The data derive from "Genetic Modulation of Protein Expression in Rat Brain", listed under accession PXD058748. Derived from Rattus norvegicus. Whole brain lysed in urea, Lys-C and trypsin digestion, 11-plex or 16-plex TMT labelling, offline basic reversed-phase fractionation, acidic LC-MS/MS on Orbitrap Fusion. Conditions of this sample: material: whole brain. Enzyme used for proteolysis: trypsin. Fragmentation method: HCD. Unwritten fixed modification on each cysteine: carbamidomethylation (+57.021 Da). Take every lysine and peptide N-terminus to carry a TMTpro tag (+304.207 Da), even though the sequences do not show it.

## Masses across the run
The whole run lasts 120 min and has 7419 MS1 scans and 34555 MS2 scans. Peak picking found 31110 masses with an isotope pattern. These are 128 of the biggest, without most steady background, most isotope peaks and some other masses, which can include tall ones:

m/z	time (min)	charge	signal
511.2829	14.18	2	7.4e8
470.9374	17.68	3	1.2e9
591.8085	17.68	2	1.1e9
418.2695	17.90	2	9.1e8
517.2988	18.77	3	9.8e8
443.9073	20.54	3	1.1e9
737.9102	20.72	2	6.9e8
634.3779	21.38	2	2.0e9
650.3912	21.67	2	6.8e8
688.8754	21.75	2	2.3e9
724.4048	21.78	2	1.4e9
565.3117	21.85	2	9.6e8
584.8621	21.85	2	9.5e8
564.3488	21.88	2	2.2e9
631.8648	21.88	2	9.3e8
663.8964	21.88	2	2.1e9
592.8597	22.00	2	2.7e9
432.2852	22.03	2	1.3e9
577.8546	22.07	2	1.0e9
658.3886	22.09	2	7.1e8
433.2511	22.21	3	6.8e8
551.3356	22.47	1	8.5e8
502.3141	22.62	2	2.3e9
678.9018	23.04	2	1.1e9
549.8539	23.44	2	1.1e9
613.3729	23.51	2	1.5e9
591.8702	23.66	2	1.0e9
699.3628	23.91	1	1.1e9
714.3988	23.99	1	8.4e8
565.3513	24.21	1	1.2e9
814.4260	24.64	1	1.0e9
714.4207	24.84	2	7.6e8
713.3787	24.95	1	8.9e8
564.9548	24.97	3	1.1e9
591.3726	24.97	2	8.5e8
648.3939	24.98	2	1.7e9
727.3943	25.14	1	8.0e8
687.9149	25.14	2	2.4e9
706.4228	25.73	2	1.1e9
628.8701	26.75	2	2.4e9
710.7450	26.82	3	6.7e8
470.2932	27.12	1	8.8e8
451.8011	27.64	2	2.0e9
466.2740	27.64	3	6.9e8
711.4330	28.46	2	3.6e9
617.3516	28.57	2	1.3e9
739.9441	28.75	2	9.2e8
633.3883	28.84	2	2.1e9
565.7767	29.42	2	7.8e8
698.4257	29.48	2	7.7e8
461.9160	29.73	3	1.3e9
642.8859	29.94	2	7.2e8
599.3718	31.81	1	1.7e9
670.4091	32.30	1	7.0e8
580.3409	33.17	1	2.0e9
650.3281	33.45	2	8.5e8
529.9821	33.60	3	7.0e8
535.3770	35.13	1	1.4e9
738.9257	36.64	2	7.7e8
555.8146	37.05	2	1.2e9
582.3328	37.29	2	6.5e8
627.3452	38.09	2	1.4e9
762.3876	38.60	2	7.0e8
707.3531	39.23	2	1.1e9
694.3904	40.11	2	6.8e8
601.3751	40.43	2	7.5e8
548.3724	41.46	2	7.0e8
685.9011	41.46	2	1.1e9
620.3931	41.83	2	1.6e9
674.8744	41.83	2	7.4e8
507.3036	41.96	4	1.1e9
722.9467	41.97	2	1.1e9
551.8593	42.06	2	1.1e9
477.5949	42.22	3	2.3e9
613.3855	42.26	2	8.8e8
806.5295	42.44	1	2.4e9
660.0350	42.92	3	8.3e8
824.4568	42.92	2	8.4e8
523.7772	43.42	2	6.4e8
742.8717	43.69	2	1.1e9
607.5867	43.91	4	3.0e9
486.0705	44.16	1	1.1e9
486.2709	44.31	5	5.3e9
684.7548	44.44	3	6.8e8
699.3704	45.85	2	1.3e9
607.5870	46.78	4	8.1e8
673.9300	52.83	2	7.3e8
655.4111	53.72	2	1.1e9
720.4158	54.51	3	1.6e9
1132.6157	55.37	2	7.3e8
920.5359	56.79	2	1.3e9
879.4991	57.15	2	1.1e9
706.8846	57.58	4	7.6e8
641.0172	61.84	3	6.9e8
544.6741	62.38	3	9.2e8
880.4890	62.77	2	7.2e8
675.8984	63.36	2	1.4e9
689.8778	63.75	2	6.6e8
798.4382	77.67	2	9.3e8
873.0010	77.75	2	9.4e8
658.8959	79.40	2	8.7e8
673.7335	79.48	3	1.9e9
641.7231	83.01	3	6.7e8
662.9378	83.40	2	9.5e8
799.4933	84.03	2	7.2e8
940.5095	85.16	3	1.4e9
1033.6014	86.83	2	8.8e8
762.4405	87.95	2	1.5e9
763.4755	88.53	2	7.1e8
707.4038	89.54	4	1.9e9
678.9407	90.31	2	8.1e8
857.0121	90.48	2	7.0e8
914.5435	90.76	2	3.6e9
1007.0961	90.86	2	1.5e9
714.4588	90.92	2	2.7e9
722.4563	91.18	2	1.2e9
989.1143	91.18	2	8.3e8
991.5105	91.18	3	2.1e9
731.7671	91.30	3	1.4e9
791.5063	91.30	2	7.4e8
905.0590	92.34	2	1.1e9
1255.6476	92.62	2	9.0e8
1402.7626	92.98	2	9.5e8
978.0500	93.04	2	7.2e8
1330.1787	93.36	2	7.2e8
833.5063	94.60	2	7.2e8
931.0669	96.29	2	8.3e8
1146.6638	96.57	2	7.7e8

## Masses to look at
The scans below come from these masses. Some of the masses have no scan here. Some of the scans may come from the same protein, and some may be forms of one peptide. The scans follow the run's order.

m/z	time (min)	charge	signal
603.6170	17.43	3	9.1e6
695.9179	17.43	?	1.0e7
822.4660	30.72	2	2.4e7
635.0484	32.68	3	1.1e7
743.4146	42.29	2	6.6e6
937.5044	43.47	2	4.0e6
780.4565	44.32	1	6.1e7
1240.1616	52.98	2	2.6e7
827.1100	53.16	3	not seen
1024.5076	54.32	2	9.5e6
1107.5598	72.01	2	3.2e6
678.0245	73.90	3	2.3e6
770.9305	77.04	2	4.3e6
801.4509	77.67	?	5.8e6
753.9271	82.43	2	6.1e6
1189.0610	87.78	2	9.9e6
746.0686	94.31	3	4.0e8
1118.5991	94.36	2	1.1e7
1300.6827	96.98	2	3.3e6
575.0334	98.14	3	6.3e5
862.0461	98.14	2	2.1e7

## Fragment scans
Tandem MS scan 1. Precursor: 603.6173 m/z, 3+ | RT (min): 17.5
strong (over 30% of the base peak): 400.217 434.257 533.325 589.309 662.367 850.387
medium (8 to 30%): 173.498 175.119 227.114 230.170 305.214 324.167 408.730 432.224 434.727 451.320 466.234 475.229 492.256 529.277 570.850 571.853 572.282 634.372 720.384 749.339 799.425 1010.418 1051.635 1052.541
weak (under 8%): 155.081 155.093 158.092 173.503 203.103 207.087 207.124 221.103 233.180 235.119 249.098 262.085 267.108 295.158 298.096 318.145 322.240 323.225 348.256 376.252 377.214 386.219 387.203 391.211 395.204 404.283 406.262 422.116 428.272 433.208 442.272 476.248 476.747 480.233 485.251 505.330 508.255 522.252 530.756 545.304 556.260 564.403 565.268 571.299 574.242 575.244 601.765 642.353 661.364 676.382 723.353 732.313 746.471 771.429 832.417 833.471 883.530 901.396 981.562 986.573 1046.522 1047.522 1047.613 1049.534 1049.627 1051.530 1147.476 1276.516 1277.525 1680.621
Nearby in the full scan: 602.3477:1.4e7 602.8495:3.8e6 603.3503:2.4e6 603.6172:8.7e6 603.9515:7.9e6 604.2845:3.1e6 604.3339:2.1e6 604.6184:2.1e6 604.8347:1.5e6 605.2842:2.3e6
Fragment ions: 155.08 (PG internal), 158.09 (y1-NH3), 175.12 (y1), 249.10 (EH-H2O internal), 262.09 (CT internal), 267.11 (EH internal), 295.16 (y5^2+), 298.10 (HC internal), 305.21 (tag ion), 318.15 (PGY internal), 391.21 (b4-H2O^2+), 395.20 (y3), 400.22 (b4^2+), 406.26 (a1), 422.12 (CTC internal), 434.26 (b1), 475.23 (y4-NH3), 480.23 (b5^2+), 492.26 (y4), 505.33 (a2), 530.76 (b6^2+), 533.33 (b2), 572.28 (y5-NH3), 574.24 (y9^2+), 589.31 (y5), 601.77 (b7-H2O^2+), 634.37 (a3), 662.37 (b3), 732.31 (y6-NH3), 749.34 (y6), 771.43 (a4), 799.43 (b4), 850.39 (y7), 1010.42 (y8), 1147.48 (y9), 1276.52 (y10), 1277.53 (y10 M+1)
Peptide candidates:
1) EVEHCTCPPGYR | high

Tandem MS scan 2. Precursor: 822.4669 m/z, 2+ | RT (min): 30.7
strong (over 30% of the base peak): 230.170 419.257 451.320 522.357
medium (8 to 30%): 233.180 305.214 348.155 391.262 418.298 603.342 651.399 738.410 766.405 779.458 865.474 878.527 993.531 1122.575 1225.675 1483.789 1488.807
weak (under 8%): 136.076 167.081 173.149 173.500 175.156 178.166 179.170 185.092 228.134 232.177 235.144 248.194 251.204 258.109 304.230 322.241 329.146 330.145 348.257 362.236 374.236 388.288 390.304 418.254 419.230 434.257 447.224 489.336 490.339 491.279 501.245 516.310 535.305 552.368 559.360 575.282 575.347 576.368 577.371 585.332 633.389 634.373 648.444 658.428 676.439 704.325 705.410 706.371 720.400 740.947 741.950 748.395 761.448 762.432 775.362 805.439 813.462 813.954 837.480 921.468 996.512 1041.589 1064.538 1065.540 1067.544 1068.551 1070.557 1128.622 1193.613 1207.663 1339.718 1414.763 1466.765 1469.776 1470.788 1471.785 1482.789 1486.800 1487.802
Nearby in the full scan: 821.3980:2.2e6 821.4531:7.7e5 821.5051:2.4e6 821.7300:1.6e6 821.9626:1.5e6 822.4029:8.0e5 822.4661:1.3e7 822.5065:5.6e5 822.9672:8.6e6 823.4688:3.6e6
Fragment ions: 136.08 (Y immonium), 167.08 (PS-H2O internal), 185.09 (PS internal), 228.13 (VQ internal), 258.11 (QE internal), 305.21 (tag ion), 329.15 (QEA internal), 330.15 (PSY-H2O internal), 348.16 (PSY internal), 391.26 (a1), 419.26 (b1), 447.22 (PSYV internal), 451.32 (y1), 516.31 (b2), 522.36 (y2), 575.28 (PSYVQ internal), 575.35 (a3), 585.33 (b3-H2O), 603.34 (b3), 633.39 (y3-H2O), 634.37 (y3-NH3), 651.40 (y3), 704.33 (PSYVQE internal), 738.41 (a4), 748.40 (b4-H2O), 761.45 (y4-H2O), 762.43 (y4-NH3), 766.41 (b4), 779.46 (y4), 813.46 (precursor-H2O^2+), 813.95 (precursor-NH3^2+), 837.48 (a5), 865.47 (b5), 878.53 (y5), 993.53 (b6), 1041.59 (y6), 1122.58 (b7), 1128.62 (y7), 1193.61 (b8), 1207.66 (y8-H2O), 1225.68 (y8)
Peptide candidates:
1) NPSYVQEAK | high

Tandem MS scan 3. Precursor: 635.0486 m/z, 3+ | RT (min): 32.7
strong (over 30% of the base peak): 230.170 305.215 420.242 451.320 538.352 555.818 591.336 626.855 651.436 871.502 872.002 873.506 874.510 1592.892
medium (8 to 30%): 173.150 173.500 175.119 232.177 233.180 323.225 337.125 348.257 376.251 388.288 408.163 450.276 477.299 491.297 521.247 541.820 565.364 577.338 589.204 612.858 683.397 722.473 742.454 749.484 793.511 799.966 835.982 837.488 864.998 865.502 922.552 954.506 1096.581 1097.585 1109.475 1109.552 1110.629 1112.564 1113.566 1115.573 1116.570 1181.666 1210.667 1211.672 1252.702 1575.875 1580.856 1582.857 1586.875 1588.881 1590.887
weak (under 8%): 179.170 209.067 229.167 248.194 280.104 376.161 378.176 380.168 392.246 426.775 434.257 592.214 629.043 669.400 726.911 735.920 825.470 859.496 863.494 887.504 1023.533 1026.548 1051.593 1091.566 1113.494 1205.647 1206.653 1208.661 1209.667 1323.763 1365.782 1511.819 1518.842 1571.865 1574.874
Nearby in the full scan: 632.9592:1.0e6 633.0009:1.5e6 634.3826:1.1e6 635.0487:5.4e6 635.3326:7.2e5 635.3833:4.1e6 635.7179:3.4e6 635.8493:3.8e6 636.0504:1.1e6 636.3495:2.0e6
Fragment ions: 305.22 (tag ion), 392.25 (a1), 420.24 (b1), 426.78 (b2^2+), 451.32 (y1), 491.30 (b3^2+), 538.35 (y2), 555.82 (b4^2+), 591.34 (b5^2+), 626.86 (b6^2+), 629.04 (precursor-H2O^3+), 651.44 (y3), 683.40 (b7^2+), 722.47 (y4), 726.91 (b8^2+), 742.45 (y8^2+), 793.51 (y5), 922.55 (y6), 1051.59 (y7), 1110.63 (b4), 1181.67 (b5), 1252.70 (b6), 1365.78 (b7)
Peptide candidates:
1) DKEEAAISK | high

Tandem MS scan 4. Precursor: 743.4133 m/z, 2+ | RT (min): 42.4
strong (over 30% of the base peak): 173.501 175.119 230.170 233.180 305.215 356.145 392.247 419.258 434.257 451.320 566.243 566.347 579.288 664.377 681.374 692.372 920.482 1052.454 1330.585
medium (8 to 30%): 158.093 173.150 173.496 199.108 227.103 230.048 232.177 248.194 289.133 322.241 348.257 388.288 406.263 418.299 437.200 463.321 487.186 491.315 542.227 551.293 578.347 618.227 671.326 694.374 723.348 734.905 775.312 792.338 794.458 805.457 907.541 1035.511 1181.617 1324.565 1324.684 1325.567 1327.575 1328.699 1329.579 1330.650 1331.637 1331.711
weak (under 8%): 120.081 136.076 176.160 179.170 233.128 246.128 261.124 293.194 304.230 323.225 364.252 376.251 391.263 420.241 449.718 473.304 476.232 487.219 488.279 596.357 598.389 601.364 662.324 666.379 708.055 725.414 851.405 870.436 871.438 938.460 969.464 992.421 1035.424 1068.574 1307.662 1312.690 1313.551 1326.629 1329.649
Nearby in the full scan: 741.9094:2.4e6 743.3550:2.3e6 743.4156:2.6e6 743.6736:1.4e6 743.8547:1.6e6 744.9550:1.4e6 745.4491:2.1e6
Fragment ions: 305.22 (tag ion), 391.26 (a1), 419.26 (b1), 451.32 (y1), 551.29 (a2), 566.35 (y2), 579.29 (b2), 664.38 (a3), 681.37 (y3), 692.37 (b3), 734.91 (precursor-NH3^2+), 794.46 (y4), 805.46 (b4), 907.54 (y5), 920.48 (b5), 1035.51 (b6)
Peptide candidates:
1) NCILDDK | high
Apparently also in the isolation window: EPYPEEMMR, 2+, precursor 743.35. Ions: 175.12 (y1), 437.20 (y3), 566.24 (y4), 694.37 (b3), 792.34 (y6), 1052.45 (y8)

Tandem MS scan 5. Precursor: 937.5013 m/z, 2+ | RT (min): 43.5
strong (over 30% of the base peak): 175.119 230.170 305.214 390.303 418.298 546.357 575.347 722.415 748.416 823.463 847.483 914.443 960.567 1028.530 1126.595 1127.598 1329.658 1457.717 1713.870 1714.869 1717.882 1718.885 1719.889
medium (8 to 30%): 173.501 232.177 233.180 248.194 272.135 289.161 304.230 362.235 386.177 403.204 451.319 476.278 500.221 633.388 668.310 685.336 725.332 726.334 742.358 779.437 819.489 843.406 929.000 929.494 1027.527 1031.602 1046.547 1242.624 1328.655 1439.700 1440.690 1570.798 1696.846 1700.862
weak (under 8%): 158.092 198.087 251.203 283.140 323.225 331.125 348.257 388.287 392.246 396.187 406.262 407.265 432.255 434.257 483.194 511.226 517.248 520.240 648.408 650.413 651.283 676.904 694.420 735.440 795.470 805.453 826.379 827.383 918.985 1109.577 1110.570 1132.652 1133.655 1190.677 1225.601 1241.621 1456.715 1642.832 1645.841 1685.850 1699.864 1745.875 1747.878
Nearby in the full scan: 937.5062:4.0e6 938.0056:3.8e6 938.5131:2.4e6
Fragment ions: 158.09 (y1-NH3), 175.12 (y1), 272.14 (y2-NH3), 283.14 (PAN internal), 289.16 (y2), 305.21 (tag ion), 331.13 (QSD internal), 386.18 (y3-NH3), 390.30 (a1), 403.20 (y3), 418.30 (b1), 500.22 (y4-NH3), 511.23 (PANNN internal), 517.25 (y4), 546.36 (b2), 633.39 (b3), 668.31 (y6-NH3), 685.34 (y6), 725.33 (y7-NH3), 742.36 (y7), 748.42 (b4), 819.49 (a5), 826.38 (y8-NH3), 843.41 (y8), 847.48 (b5), 914.44 (y9), 929.00 (precursor-NH3^2+), 960.57 (b6), 1027.53 (y10), 1031.60 (b7), 1109.58 (y11-NH3), 1126.60 (y11), 1132.65 (b8), 1133.66 (b8 M+1), 1241.62 (y12), 1328.66 (y13), 1456.72 (y14)
Peptide candidates:
1) LQSDVLATGPANNNR | high

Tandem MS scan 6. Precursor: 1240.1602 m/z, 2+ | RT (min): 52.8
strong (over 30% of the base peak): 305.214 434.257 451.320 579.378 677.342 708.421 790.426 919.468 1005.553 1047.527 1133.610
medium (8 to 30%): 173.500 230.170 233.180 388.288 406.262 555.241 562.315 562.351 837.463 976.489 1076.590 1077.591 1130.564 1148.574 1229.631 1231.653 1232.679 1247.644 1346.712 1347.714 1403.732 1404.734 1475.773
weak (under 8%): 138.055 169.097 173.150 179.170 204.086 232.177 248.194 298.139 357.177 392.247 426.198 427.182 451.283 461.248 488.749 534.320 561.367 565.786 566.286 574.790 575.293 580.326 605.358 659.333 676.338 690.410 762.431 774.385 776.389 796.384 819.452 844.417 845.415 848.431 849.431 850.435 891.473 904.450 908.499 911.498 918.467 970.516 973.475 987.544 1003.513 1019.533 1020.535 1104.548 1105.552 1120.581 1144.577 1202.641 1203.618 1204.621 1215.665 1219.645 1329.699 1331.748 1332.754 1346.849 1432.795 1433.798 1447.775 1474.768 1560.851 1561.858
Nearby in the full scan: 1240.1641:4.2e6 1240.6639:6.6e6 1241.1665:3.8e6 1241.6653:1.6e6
Fragment ions: 169.10 (AP internal), 298.14 (PAE internal), 305.21 (tag ion), 357.18 (QDL internal), 406.26 (a1), 427.18 (PAEE internal), 434.26 (b1), 451.32 (y1), 534.32 (a2), 555.24 (PAEEQ internal), 561.37 (y2-H2O), 562.32 (b2), 562.35 (y2-NH3), 579.38 (y2), 659.33 (b3-H2O), 677.34 (b3), 690.41 (y3-H2O), 708.42 (y3), 762.43 (a4), 790.43 (b4), 819.45 (y4-H2O), 837.46 (y4), 891.47 (y5-NH3), 908.50 (y5), 919.47 (b5), 976.49 (b6), 987.54 (y6-H2O), 1005.55 (y6), 1019.53 (a7), 1020.54 (a7 M+1), 1047.53 (b7), 1076.59 (y7), 1077.59 (y7 M+1), 1120.58 (a8), 1130.56 (b8-H2O), 1133.61 (y8), 1148.57 (b8), 1219.65 (a9), 1229.63 (b9-H2O), 1231.65 (precursor-NH3^2+), 1232.68 (y9), 1247.64 (b9), 1331.75 (y10), 1332.75 (y10 M+1), 1346.71 (b10), 1347.71 (b10 M+1), 1403.73 (b11), 1404.73 (b11 M+1), 1432.80 (y11), 1433.80 (y11 M+1), 1474.77 (b12), 1560.85 (y13)
Peptide candidates:
1) EQDLEGATVVGAPAEEQK | high

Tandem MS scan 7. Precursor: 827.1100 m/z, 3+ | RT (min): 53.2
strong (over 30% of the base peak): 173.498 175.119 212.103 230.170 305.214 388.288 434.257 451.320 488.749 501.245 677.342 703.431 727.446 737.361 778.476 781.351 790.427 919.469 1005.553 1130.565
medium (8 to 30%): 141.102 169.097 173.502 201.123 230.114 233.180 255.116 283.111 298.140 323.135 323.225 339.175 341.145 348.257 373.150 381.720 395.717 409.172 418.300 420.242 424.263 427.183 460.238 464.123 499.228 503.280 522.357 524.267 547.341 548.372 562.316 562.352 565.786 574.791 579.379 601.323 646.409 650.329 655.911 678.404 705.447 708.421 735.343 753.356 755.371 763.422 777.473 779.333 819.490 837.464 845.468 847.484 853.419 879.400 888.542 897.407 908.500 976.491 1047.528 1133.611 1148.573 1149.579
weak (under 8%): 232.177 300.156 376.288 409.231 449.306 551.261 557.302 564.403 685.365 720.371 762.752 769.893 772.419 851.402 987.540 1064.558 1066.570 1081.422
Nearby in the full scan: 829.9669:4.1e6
Same neutral mass as scan 6, at another charge and at about the same time. Shared peaks include that scan's b8, y1, y2, y3, y4, y5, y6 and y8.
Fragment ions: 212.10 (GAT-H2O internal), 230.11 (GAT internal), 298.14 (PAE internal), 300.16 (LEG internal), 305.21 (tag ion), 427.18 (PAEE internal), 434.26 (b1), 451.32 (y1), 503.28 (y6^2+), 562.32 (b2), 562.35 (y2-NH3), 579.38 (y2), 677.34 (b3), 708.42 (y3), 772.42 (b4-H2O), 790.43 (b4), 837.46 (y4), 908.50 (y5), 919.47 (b5), 976.49 (b6), 987.54 (y6-H2O), 1005.55 (y6), 1047.53 (b7), 1130.57 (b8-H2O), 1133.61 (y8), 1148.57 (b8), 1149.58 (b8 M+1)
Peptide candidates:
1) EQDLEGATVVGAPAEEQK | high

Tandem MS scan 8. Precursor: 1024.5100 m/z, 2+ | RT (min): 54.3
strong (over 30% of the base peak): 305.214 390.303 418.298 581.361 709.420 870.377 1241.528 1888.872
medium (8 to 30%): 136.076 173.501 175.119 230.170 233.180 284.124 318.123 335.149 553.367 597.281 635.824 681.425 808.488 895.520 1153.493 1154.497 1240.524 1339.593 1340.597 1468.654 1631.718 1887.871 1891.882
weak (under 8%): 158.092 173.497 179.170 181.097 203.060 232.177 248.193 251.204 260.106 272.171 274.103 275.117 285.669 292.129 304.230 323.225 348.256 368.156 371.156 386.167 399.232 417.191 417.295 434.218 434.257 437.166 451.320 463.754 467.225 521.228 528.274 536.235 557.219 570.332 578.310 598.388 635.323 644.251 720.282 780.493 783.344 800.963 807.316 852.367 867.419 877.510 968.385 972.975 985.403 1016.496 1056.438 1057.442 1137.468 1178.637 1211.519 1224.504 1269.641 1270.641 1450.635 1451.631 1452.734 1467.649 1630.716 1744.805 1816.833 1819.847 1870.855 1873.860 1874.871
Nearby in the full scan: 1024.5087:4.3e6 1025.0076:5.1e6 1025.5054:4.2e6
Fragment ions: 136.08 (Y immonium), 158.09 (y1-NH3), 175.12 (y1), 260.11 (VC internal), 274.10 (ADS internal), 284.12 (PAD internal), 292.13 (YQ internal), 305.21 (tag ion), 318.12 (y2-NH3), 335.15 (y2), 371.16 (SPAD internal), 390.30 (a1), 417.19 (y3-NH3), 418.30 (b1), 434.22 (y3), 437.17 (SGEY internal), 553.37 (a2), 557.22 (PADSGE internal), 581.36 (b2), 597.28 (y4), 681.43 (a3), 709.42 (b3), 780.49 (a4), 783.34 (y6), 808.49 (b4), 852.37 (y7-H2O), 870.38 (y7), 877.51 (b5-H2O), 895.52 (b5), 968.39 (y8-NH3), 985.40 (y8), 1056.44 (y9), 1057.44 (y9 M+1), 1153.49 (y10), 1178.64 (b8), 1240.52 (y11), 1241.53 (y11 M+1), 1339.59 (y12), 1450.64 (y13-NH3), 1451.63 (y13-NH3 M+1), 1467.65 (y13), 1630.72 (y14)
Peptide candidates:
1) LYQVSPADSGEYVCR | high

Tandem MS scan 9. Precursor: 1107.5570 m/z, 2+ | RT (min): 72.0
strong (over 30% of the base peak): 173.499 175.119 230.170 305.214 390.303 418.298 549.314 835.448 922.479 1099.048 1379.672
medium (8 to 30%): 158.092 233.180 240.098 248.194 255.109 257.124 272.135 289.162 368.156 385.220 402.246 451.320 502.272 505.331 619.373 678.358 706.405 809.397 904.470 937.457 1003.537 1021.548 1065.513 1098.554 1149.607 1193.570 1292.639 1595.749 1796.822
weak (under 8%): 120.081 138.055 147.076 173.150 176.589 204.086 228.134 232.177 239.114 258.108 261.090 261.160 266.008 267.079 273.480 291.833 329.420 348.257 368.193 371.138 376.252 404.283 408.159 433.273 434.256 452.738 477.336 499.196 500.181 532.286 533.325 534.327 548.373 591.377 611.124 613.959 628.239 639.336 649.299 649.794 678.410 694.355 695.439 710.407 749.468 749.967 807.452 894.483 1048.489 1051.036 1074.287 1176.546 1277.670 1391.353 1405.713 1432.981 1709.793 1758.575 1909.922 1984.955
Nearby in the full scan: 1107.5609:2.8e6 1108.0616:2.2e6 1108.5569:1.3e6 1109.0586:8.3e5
Fragment ions: 120.08 (F immonium), 158.09 (y1-NH3), 175.12 (y1), 228.13 (VQ internal), 257.12 (QQ internal), 261.09 (ME internal), 261.16 (FL internal), 272.14 (y2-NH3), 289.16 (y2), 305.21 (tag ion), 385.22 (y3-NH3), 390.30 (a1), 402.25 (y3), 408.16 (MEF internal), 418.30 (b1), 477.34 (a2), 505.33 (b2), 532.29 (y4-NH3), 549.31 (y4), 591.38 (a3), 619.37 (b3), 678.36 (y5), 678.41 (a4), 706.41 (b4), 807.45 (a5), 809.40 (y6), 835.45 (b5), 894.48 (a6), 904.47 (b6-H2O), 922.48 (b6), 937.46 (y7), 1003.54 (b7-H2O), 1021.55 (b7), 1048.49 (y8-NH3), 1065.51 (y8), 1098.55 (precursor-H2O^2+), 1099.05 (precursor-NH3^2+), 1149.61 (b8), 1176.55 (y9-NH3), 1193.57 (y9), 1277.67 (b9), 1292.64 (y10), 1379.67 (y11), 1405.71 (b10), 1595.75 (y13), 1709.79 (y14), 1796.82 (y15)
Peptide candidates:
1) LSNSESVQQQMEFLNR | high

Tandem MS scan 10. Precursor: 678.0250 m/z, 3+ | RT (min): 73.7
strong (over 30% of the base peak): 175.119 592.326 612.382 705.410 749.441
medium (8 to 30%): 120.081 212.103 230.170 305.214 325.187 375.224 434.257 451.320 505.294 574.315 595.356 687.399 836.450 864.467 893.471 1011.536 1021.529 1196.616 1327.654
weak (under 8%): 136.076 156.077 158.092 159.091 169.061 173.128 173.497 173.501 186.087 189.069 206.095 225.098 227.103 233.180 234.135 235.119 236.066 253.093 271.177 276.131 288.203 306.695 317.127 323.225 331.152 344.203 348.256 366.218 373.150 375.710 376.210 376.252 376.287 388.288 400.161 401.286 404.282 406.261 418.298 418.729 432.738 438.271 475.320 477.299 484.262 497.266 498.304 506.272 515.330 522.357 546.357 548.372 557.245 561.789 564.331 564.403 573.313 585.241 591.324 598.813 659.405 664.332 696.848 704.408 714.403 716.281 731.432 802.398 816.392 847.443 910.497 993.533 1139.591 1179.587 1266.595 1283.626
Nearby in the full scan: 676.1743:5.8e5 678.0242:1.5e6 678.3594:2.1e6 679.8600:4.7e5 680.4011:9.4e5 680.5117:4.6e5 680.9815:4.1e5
Fragment ions: 120.08 (F immonium), 158.09 (y1-NH3), 175.12 (y1), 186.09 (GQ internal), 189.07 (MG internal), 212.10 (PN internal), 225.10 (DH-CO internal), 235.12 (HP internal), 253.09 (DH internal), 271.18 (y2-NH3), 288.20 (y2), 305.21 (tag ion), 306.70 (y5^2+), 317.13 (MGQ internal), 325.19 (PNI internal), 375.22 (y6^2+), 400.16 (FDH internal), 401.29 (y3), 406.26 (a1), 432.74 (y7^2+), 434.26 (b1), 438.27 (PNII internal), 477.30 (a2), 497.27 (y8-H2O^2+), 498.30 (y4-NH3), 505.29 (b2), 506.27 (y8^2+), 515.33 (y4), 561.79 (y9-NH3^2+), 564.33 (a3), 574.32 (b3-H2O), 592.33 (b3), 595.36 (y5-NH3), 598.81 (y10^2+), 612.38 (y5), 664.33 (y11^2+), 687.40 (b4-H2O), 705.41 (b4), 749.44 (y6), 816.39 (b12^2+), 836.45 (b5), 847.44 (y7-NH3), 864.47 (y7), 893.47 (b6), 993.53 (y8-H2O), 1011.54 (y8), 1021.53 (b7), 1139.59 (y9), 1179.59 (y10-NH3), 1196.62 (y10), 1266.60 (b9-NH3), 1283.63 (b9), 1327.65 (y11)
Peptide candidates:
1) EASIMGQFDHPNIIR | high

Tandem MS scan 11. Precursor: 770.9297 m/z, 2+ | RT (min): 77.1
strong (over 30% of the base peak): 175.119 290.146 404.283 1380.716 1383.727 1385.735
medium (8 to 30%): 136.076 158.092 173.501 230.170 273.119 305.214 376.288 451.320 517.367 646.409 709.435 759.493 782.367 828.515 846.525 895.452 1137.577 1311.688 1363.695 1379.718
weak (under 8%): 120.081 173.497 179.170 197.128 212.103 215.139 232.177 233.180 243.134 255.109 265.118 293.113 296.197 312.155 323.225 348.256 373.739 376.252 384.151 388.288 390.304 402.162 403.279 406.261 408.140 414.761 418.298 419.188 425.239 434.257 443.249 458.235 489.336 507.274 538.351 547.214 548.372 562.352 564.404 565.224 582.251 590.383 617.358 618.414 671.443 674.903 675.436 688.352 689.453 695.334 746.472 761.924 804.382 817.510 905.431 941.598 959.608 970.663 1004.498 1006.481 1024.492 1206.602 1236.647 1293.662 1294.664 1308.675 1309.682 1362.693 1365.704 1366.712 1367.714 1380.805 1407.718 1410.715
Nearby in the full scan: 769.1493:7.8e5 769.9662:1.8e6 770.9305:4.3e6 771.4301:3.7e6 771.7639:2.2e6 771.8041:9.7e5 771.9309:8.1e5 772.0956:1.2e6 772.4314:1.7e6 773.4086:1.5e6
Fragment ions: 136.08 (Y immonium), 158.09 (y1-NH3), 175.12 (y1), 215.14 (IE-CO internal), 243.13 (IE internal), 265.12 (YE-CO internal), 273.12 (y2-NH3), 290.15 (y2), 293.11 (YE internal), 305.21 (tag ion), 376.29 (a1), 402.16 (y3-NH3), 404.28 (b1), 408.14 (YED internal), 419.19 (y3), 443.25 (IEIS internal), 517.37 (b2), 565.22 (y4-NH3), 582.25 (y4), 618.41 (a3), 646.41 (b3), 695.33 (y5), 759.49 (b4), 761.92 (precursor-H2O^2+), 782.37 (y6), 828.52 (b5-H2O), 846.53 (b5), 895.45 (y7), 941.60 (b6-H2O), 959.61 (b6), 1006.48 (y8-H2O), 1024.49 (y8), 1137.58 (y9)
Peptide candidates:
1) VIEISIYEDR | high

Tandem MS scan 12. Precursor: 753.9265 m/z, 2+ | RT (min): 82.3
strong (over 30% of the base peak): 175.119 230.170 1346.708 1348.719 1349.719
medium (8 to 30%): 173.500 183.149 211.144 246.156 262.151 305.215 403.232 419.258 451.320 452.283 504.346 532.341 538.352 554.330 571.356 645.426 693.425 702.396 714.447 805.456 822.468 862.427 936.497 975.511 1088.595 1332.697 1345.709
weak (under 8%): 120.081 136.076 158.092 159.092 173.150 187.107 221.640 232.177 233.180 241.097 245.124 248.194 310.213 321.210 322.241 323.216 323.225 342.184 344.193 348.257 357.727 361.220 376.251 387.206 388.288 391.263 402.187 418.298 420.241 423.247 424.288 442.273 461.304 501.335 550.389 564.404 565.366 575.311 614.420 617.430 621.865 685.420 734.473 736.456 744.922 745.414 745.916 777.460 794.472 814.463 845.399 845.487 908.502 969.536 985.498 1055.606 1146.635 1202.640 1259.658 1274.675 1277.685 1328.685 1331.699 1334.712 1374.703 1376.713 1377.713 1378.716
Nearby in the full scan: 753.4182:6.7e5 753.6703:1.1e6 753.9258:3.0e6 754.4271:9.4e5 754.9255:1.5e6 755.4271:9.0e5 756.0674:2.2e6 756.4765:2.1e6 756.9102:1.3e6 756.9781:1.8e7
Fragment ions: 158.09 (y1-NH3), 175.12 (y1), 245.12 (y2-NH3), 262.15 (y2), 305.22 (tag ion), 310.21 (PIV internal), 342.18 (MPI internal), 344.19 (y3-NH3), 361.22 (y3), 387.21 (ILC internal), 391.26 (a1), 419.26 (b1), 504.35 (a2), 532.34 (b2), 554.33 (y5-NH3), 571.36 (y5), 617.43 (a3), 645.43 (b3), 702.40 (y6), 744.92 (precursor-H2O^2+), 745.41 (precursor-NH3^2+), 745.92 (precursor-NH3^2+ M+1), 777.46 (a4), 805.46 (b4), 845.40 (y7-NH3), 862.43 (y7), 908.50 (a5), 936.50 (b5), 975.51 (y8), 1088.60 (y9), 1146.64 (b7)
Peptide candidates:
1) NILCMPIVSR | high

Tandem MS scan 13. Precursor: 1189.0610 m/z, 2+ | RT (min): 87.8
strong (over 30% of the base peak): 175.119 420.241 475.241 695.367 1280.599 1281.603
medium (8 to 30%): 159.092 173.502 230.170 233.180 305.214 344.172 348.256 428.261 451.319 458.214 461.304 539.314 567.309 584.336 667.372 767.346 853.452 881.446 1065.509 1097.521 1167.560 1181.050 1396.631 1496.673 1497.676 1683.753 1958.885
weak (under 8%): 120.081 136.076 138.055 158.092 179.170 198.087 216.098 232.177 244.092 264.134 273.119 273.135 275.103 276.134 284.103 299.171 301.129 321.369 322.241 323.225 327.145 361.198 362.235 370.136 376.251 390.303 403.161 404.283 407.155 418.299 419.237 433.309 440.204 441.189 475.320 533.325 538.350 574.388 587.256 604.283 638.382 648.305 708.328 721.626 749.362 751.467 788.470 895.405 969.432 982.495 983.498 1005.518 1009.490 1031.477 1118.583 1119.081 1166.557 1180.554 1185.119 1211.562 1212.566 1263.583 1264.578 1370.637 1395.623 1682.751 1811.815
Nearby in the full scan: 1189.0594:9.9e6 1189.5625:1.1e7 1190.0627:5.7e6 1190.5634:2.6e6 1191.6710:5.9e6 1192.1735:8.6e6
Fragment ions: 120.08 (F immonium), 136.08 (Y immonium), 158.09 (y1-NH3), 159.09 (W immonium), 175.12 (y1), 198.09 (NT-H2O internal), 216.10 (NT internal), 244.09 (EN internal), 273.12 (NTG internal), 273.14 (NW-CO internal), 276.13 (FQ internal), 299.17 (GLQ internal), 301.13 (NW internal), 305.21 (tag ion), 344.17 (y2-NH3), 361.20 (y2), 403.16 (WTD internal), 407.16 (YEN internal), 420.24 (b1), 458.21 (y3-NH3), 475.24 (y3), 539.31 (a2), 567.31 (b2), 587.26 (y4-NH3), 604.28 (y4), 667.37 (a3), 695.37 (b3), 767.35 (y5), 853.45 (a4), 881.45 (b4), 895.41 (y6), 982.50 (b5), 983.50 (b5 M+1), 1065.51 (y8), 1097.52 (b6), 1166.56 (y9), 1167.56 (y9 M+1), 1180.55 (precursor-NH3^2+), 1211.56 (b7), 1263.58 (y10-NH3), 1280.60 (y10), 1281.60 (y10 M+1), 1395.62 (y11), 1496.67 (y12), 1497.68 (y12 M+1), 1682.75 (y13), 1683.75 (y13 M+1)
Peptide candidates:
1) DFQWTDNTGLQYENWR | high

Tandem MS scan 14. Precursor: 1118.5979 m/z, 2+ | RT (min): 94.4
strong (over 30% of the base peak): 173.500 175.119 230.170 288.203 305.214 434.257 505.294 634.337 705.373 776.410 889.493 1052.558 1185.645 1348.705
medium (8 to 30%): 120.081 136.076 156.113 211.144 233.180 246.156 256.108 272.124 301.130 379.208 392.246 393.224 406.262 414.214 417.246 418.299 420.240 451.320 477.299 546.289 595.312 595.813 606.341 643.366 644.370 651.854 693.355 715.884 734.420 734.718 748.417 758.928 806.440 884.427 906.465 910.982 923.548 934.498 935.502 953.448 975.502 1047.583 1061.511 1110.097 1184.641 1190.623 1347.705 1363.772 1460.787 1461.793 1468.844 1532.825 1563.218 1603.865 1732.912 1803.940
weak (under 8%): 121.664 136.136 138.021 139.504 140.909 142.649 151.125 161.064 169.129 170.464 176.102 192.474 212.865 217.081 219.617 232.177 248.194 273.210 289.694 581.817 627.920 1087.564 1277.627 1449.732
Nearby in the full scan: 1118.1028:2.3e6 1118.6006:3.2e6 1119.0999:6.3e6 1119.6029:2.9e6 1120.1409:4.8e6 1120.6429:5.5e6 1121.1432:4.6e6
Fragment ions: 120.08 (F immonium), 136.08 (Y immonium), 175.12 (y1), 272.12 (AEA internal), 288.20 (y2), 301.13 (YH internal), 305.21 (tag ion), 379.21 (HLQ internal), 406.26 (a1), 414.21 (IYH internal), 417.25 (y3), 434.26 (b1), 477.30 (a2), 505.29 (b2), 546.29 (y4), 595.31 (b8^2+), 606.34 (a3), 634.34 (b3), 651.85 (b9^2+), 693.36 (y5), 705.37 (b4), 715.88 (b10^2+), 748.42 (a5), 776.41 (b5), 806.44 (y6), 889.49 (b6), 934.50 (y7), 935.50 (y7 M+1), 1047.58 (y8), 1052.56 (b7), 1184.64 (y9), 1185.65 (y9 M+1), 1347.71 (y10), 1460.79 (y11)
Peptide candidates:
1) EAEAAIYHLQLFEELR | high

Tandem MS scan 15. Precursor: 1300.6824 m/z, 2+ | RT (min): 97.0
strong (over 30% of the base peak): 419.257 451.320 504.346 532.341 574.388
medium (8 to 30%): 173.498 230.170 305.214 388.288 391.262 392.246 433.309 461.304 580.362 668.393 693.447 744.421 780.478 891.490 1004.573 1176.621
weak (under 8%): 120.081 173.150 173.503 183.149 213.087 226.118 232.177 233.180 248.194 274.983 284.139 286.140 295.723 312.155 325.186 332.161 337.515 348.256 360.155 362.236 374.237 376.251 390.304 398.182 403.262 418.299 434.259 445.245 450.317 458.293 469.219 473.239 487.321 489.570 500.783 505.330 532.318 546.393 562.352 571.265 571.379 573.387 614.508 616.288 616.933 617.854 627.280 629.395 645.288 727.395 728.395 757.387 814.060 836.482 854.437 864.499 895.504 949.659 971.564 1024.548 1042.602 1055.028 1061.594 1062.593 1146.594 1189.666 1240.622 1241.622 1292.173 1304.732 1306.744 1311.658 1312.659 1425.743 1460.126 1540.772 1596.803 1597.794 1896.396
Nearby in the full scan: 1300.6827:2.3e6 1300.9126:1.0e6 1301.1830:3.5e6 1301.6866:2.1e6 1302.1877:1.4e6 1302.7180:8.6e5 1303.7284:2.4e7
Fragment ions: 120.08 (F immonium), 213.09 (PD internal), 286.14 (LGD internal), 305.21 (tag ion), 360.16 (PDF internal), 391.26 (a1), 419.26 (b1), 433.31 (y1-H2O), 451.32 (y1), 473.24 (LPDF internal), 504.35 (a2), 532.34 (b2), 562.35 (y2-H2O), 580.36 (y2), 629.40 (b3), 645.29 (PDFLGD internal), 693.45 (y3), 727.40 (b4-NH3), 744.42 (b4), 780.48 (y4), 891.49 (b5), 895.50 (y5), 1004.57 (b6), 1024.55 (y6), 1061.59 (b7), 1062.59 (b7 M+1), 1176.62 (b8), 1240.62 (y8), 1241.62 (y8 M+1), 1292.17 (precursor-NH3^2+), 1311.66 (y9), 1312.66 (y9 M+1), 1596.80 (y12), 1597.79 (y12 M+1)
Peptide candidates:
1) NLPDFLGDLASEEDSIEK | high

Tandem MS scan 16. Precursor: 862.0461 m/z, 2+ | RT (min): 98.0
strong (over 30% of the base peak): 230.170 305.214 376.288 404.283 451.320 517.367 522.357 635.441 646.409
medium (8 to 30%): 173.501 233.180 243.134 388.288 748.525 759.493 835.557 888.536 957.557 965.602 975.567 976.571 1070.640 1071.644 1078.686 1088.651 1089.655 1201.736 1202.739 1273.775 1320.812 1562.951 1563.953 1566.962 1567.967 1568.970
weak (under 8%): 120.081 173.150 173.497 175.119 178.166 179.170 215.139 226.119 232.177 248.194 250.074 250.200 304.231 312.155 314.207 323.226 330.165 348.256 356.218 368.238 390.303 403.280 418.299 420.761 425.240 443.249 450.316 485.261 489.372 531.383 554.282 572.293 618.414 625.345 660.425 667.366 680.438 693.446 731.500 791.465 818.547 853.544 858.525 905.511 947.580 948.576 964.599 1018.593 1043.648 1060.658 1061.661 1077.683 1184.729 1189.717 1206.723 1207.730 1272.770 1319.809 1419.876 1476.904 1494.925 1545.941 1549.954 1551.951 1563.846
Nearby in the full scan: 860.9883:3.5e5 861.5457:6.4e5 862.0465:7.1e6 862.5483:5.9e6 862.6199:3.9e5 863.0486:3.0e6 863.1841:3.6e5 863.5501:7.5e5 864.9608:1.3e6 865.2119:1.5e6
Fragment ions: 215.14 (LE-CO internal), 243.13 (LE internal), 305.21 (tag ion), 312.16 (LES-H2O internal), 314.21 (SLL internal), 330.17 (LES internal), 356.22 (LEL internal), 376.29 (a1), 404.28 (b1), 443.25 (LESL internal), 451.32 (y1), 485.26 (LELE internal), 489.37 (a2), 517.37 (b2), 522.36 (y2), 618.41 (a3), 635.44 (y3), 646.41 (b3), 731.50 (y4-NH3), 748.53 (y4), 759.49 (b4), 835.56 (y5), 888.54 (b5), 947.58 (y6-NH3), 957.56 (b6-H2O), 964.60 (y6), 975.57 (b6), 976.57 (b6 M+1), 1060.66 (y7-NH3), 1070.64 (b7-H2O), 1077.68 (y7), 1088.65 (b7), 1201.74 (b8), 1206.72 (y8), 1272.77 (b9), 1319.81 (y9)
Peptide candidates:
1) VLELESLLAK | high

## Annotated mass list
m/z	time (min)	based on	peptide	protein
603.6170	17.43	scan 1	EVEHCTCPPGYR	Hspg2
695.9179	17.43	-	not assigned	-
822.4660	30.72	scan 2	NPSYVQEAK	Gpcpd1
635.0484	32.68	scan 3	DKEEAAISK	Tsc1
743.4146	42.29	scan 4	NCILDDK	Vps13a
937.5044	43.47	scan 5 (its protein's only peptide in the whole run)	LQSDVLATGPANNNR	Dennd5b (rests on one peptide)
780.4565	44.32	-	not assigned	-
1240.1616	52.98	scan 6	EQDLEGATVVGAPAEEQK	Mapt
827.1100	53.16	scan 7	EQDLEGATVVGAPAEEQK	Mapt
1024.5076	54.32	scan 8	LYQVSPADSGEYVCR	Hspg2
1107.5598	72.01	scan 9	LSNSESVQQQMEFLNR	Tsc1
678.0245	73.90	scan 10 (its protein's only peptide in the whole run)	EASIMGQFDHPNIIR	Epha3 (or a close relative) (rests on one peptide)
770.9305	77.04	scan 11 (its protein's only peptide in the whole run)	VIEISIYEDR	Golga7b (rests on one peptide)
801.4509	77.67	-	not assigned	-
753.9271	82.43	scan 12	NILCMPIVSR	Pde10a
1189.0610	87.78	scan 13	DFQWTDNTGLQYENWR	Ncan
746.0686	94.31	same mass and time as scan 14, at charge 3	EAEAAIYHLQLFEELR	a variant or close relative of Pkm
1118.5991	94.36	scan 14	EAEAAIYHLQLFEELR	a variant or close relative of Pkm
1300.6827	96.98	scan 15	NLPDFLGDLASEEDSIEK	Tsc1
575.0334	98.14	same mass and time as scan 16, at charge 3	VLELESLLAK	Tsc1
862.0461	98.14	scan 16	VLELESLLAK	Tsc1

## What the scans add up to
- Scans 1 and 8: 2 peptides of Heparan sulfate proteoglycan 2 (Hspg2, F1LTJ5). These scans cover residues 1138-1149 and 2796-2810 of its 4408 residues.
- Scans 3, 9, 15 and 16: 4 peptides of Hamartin (Tsc1, Q9Z136). These scans cover residues 458-484, 835-850 and 909-918 of its 1163 residues.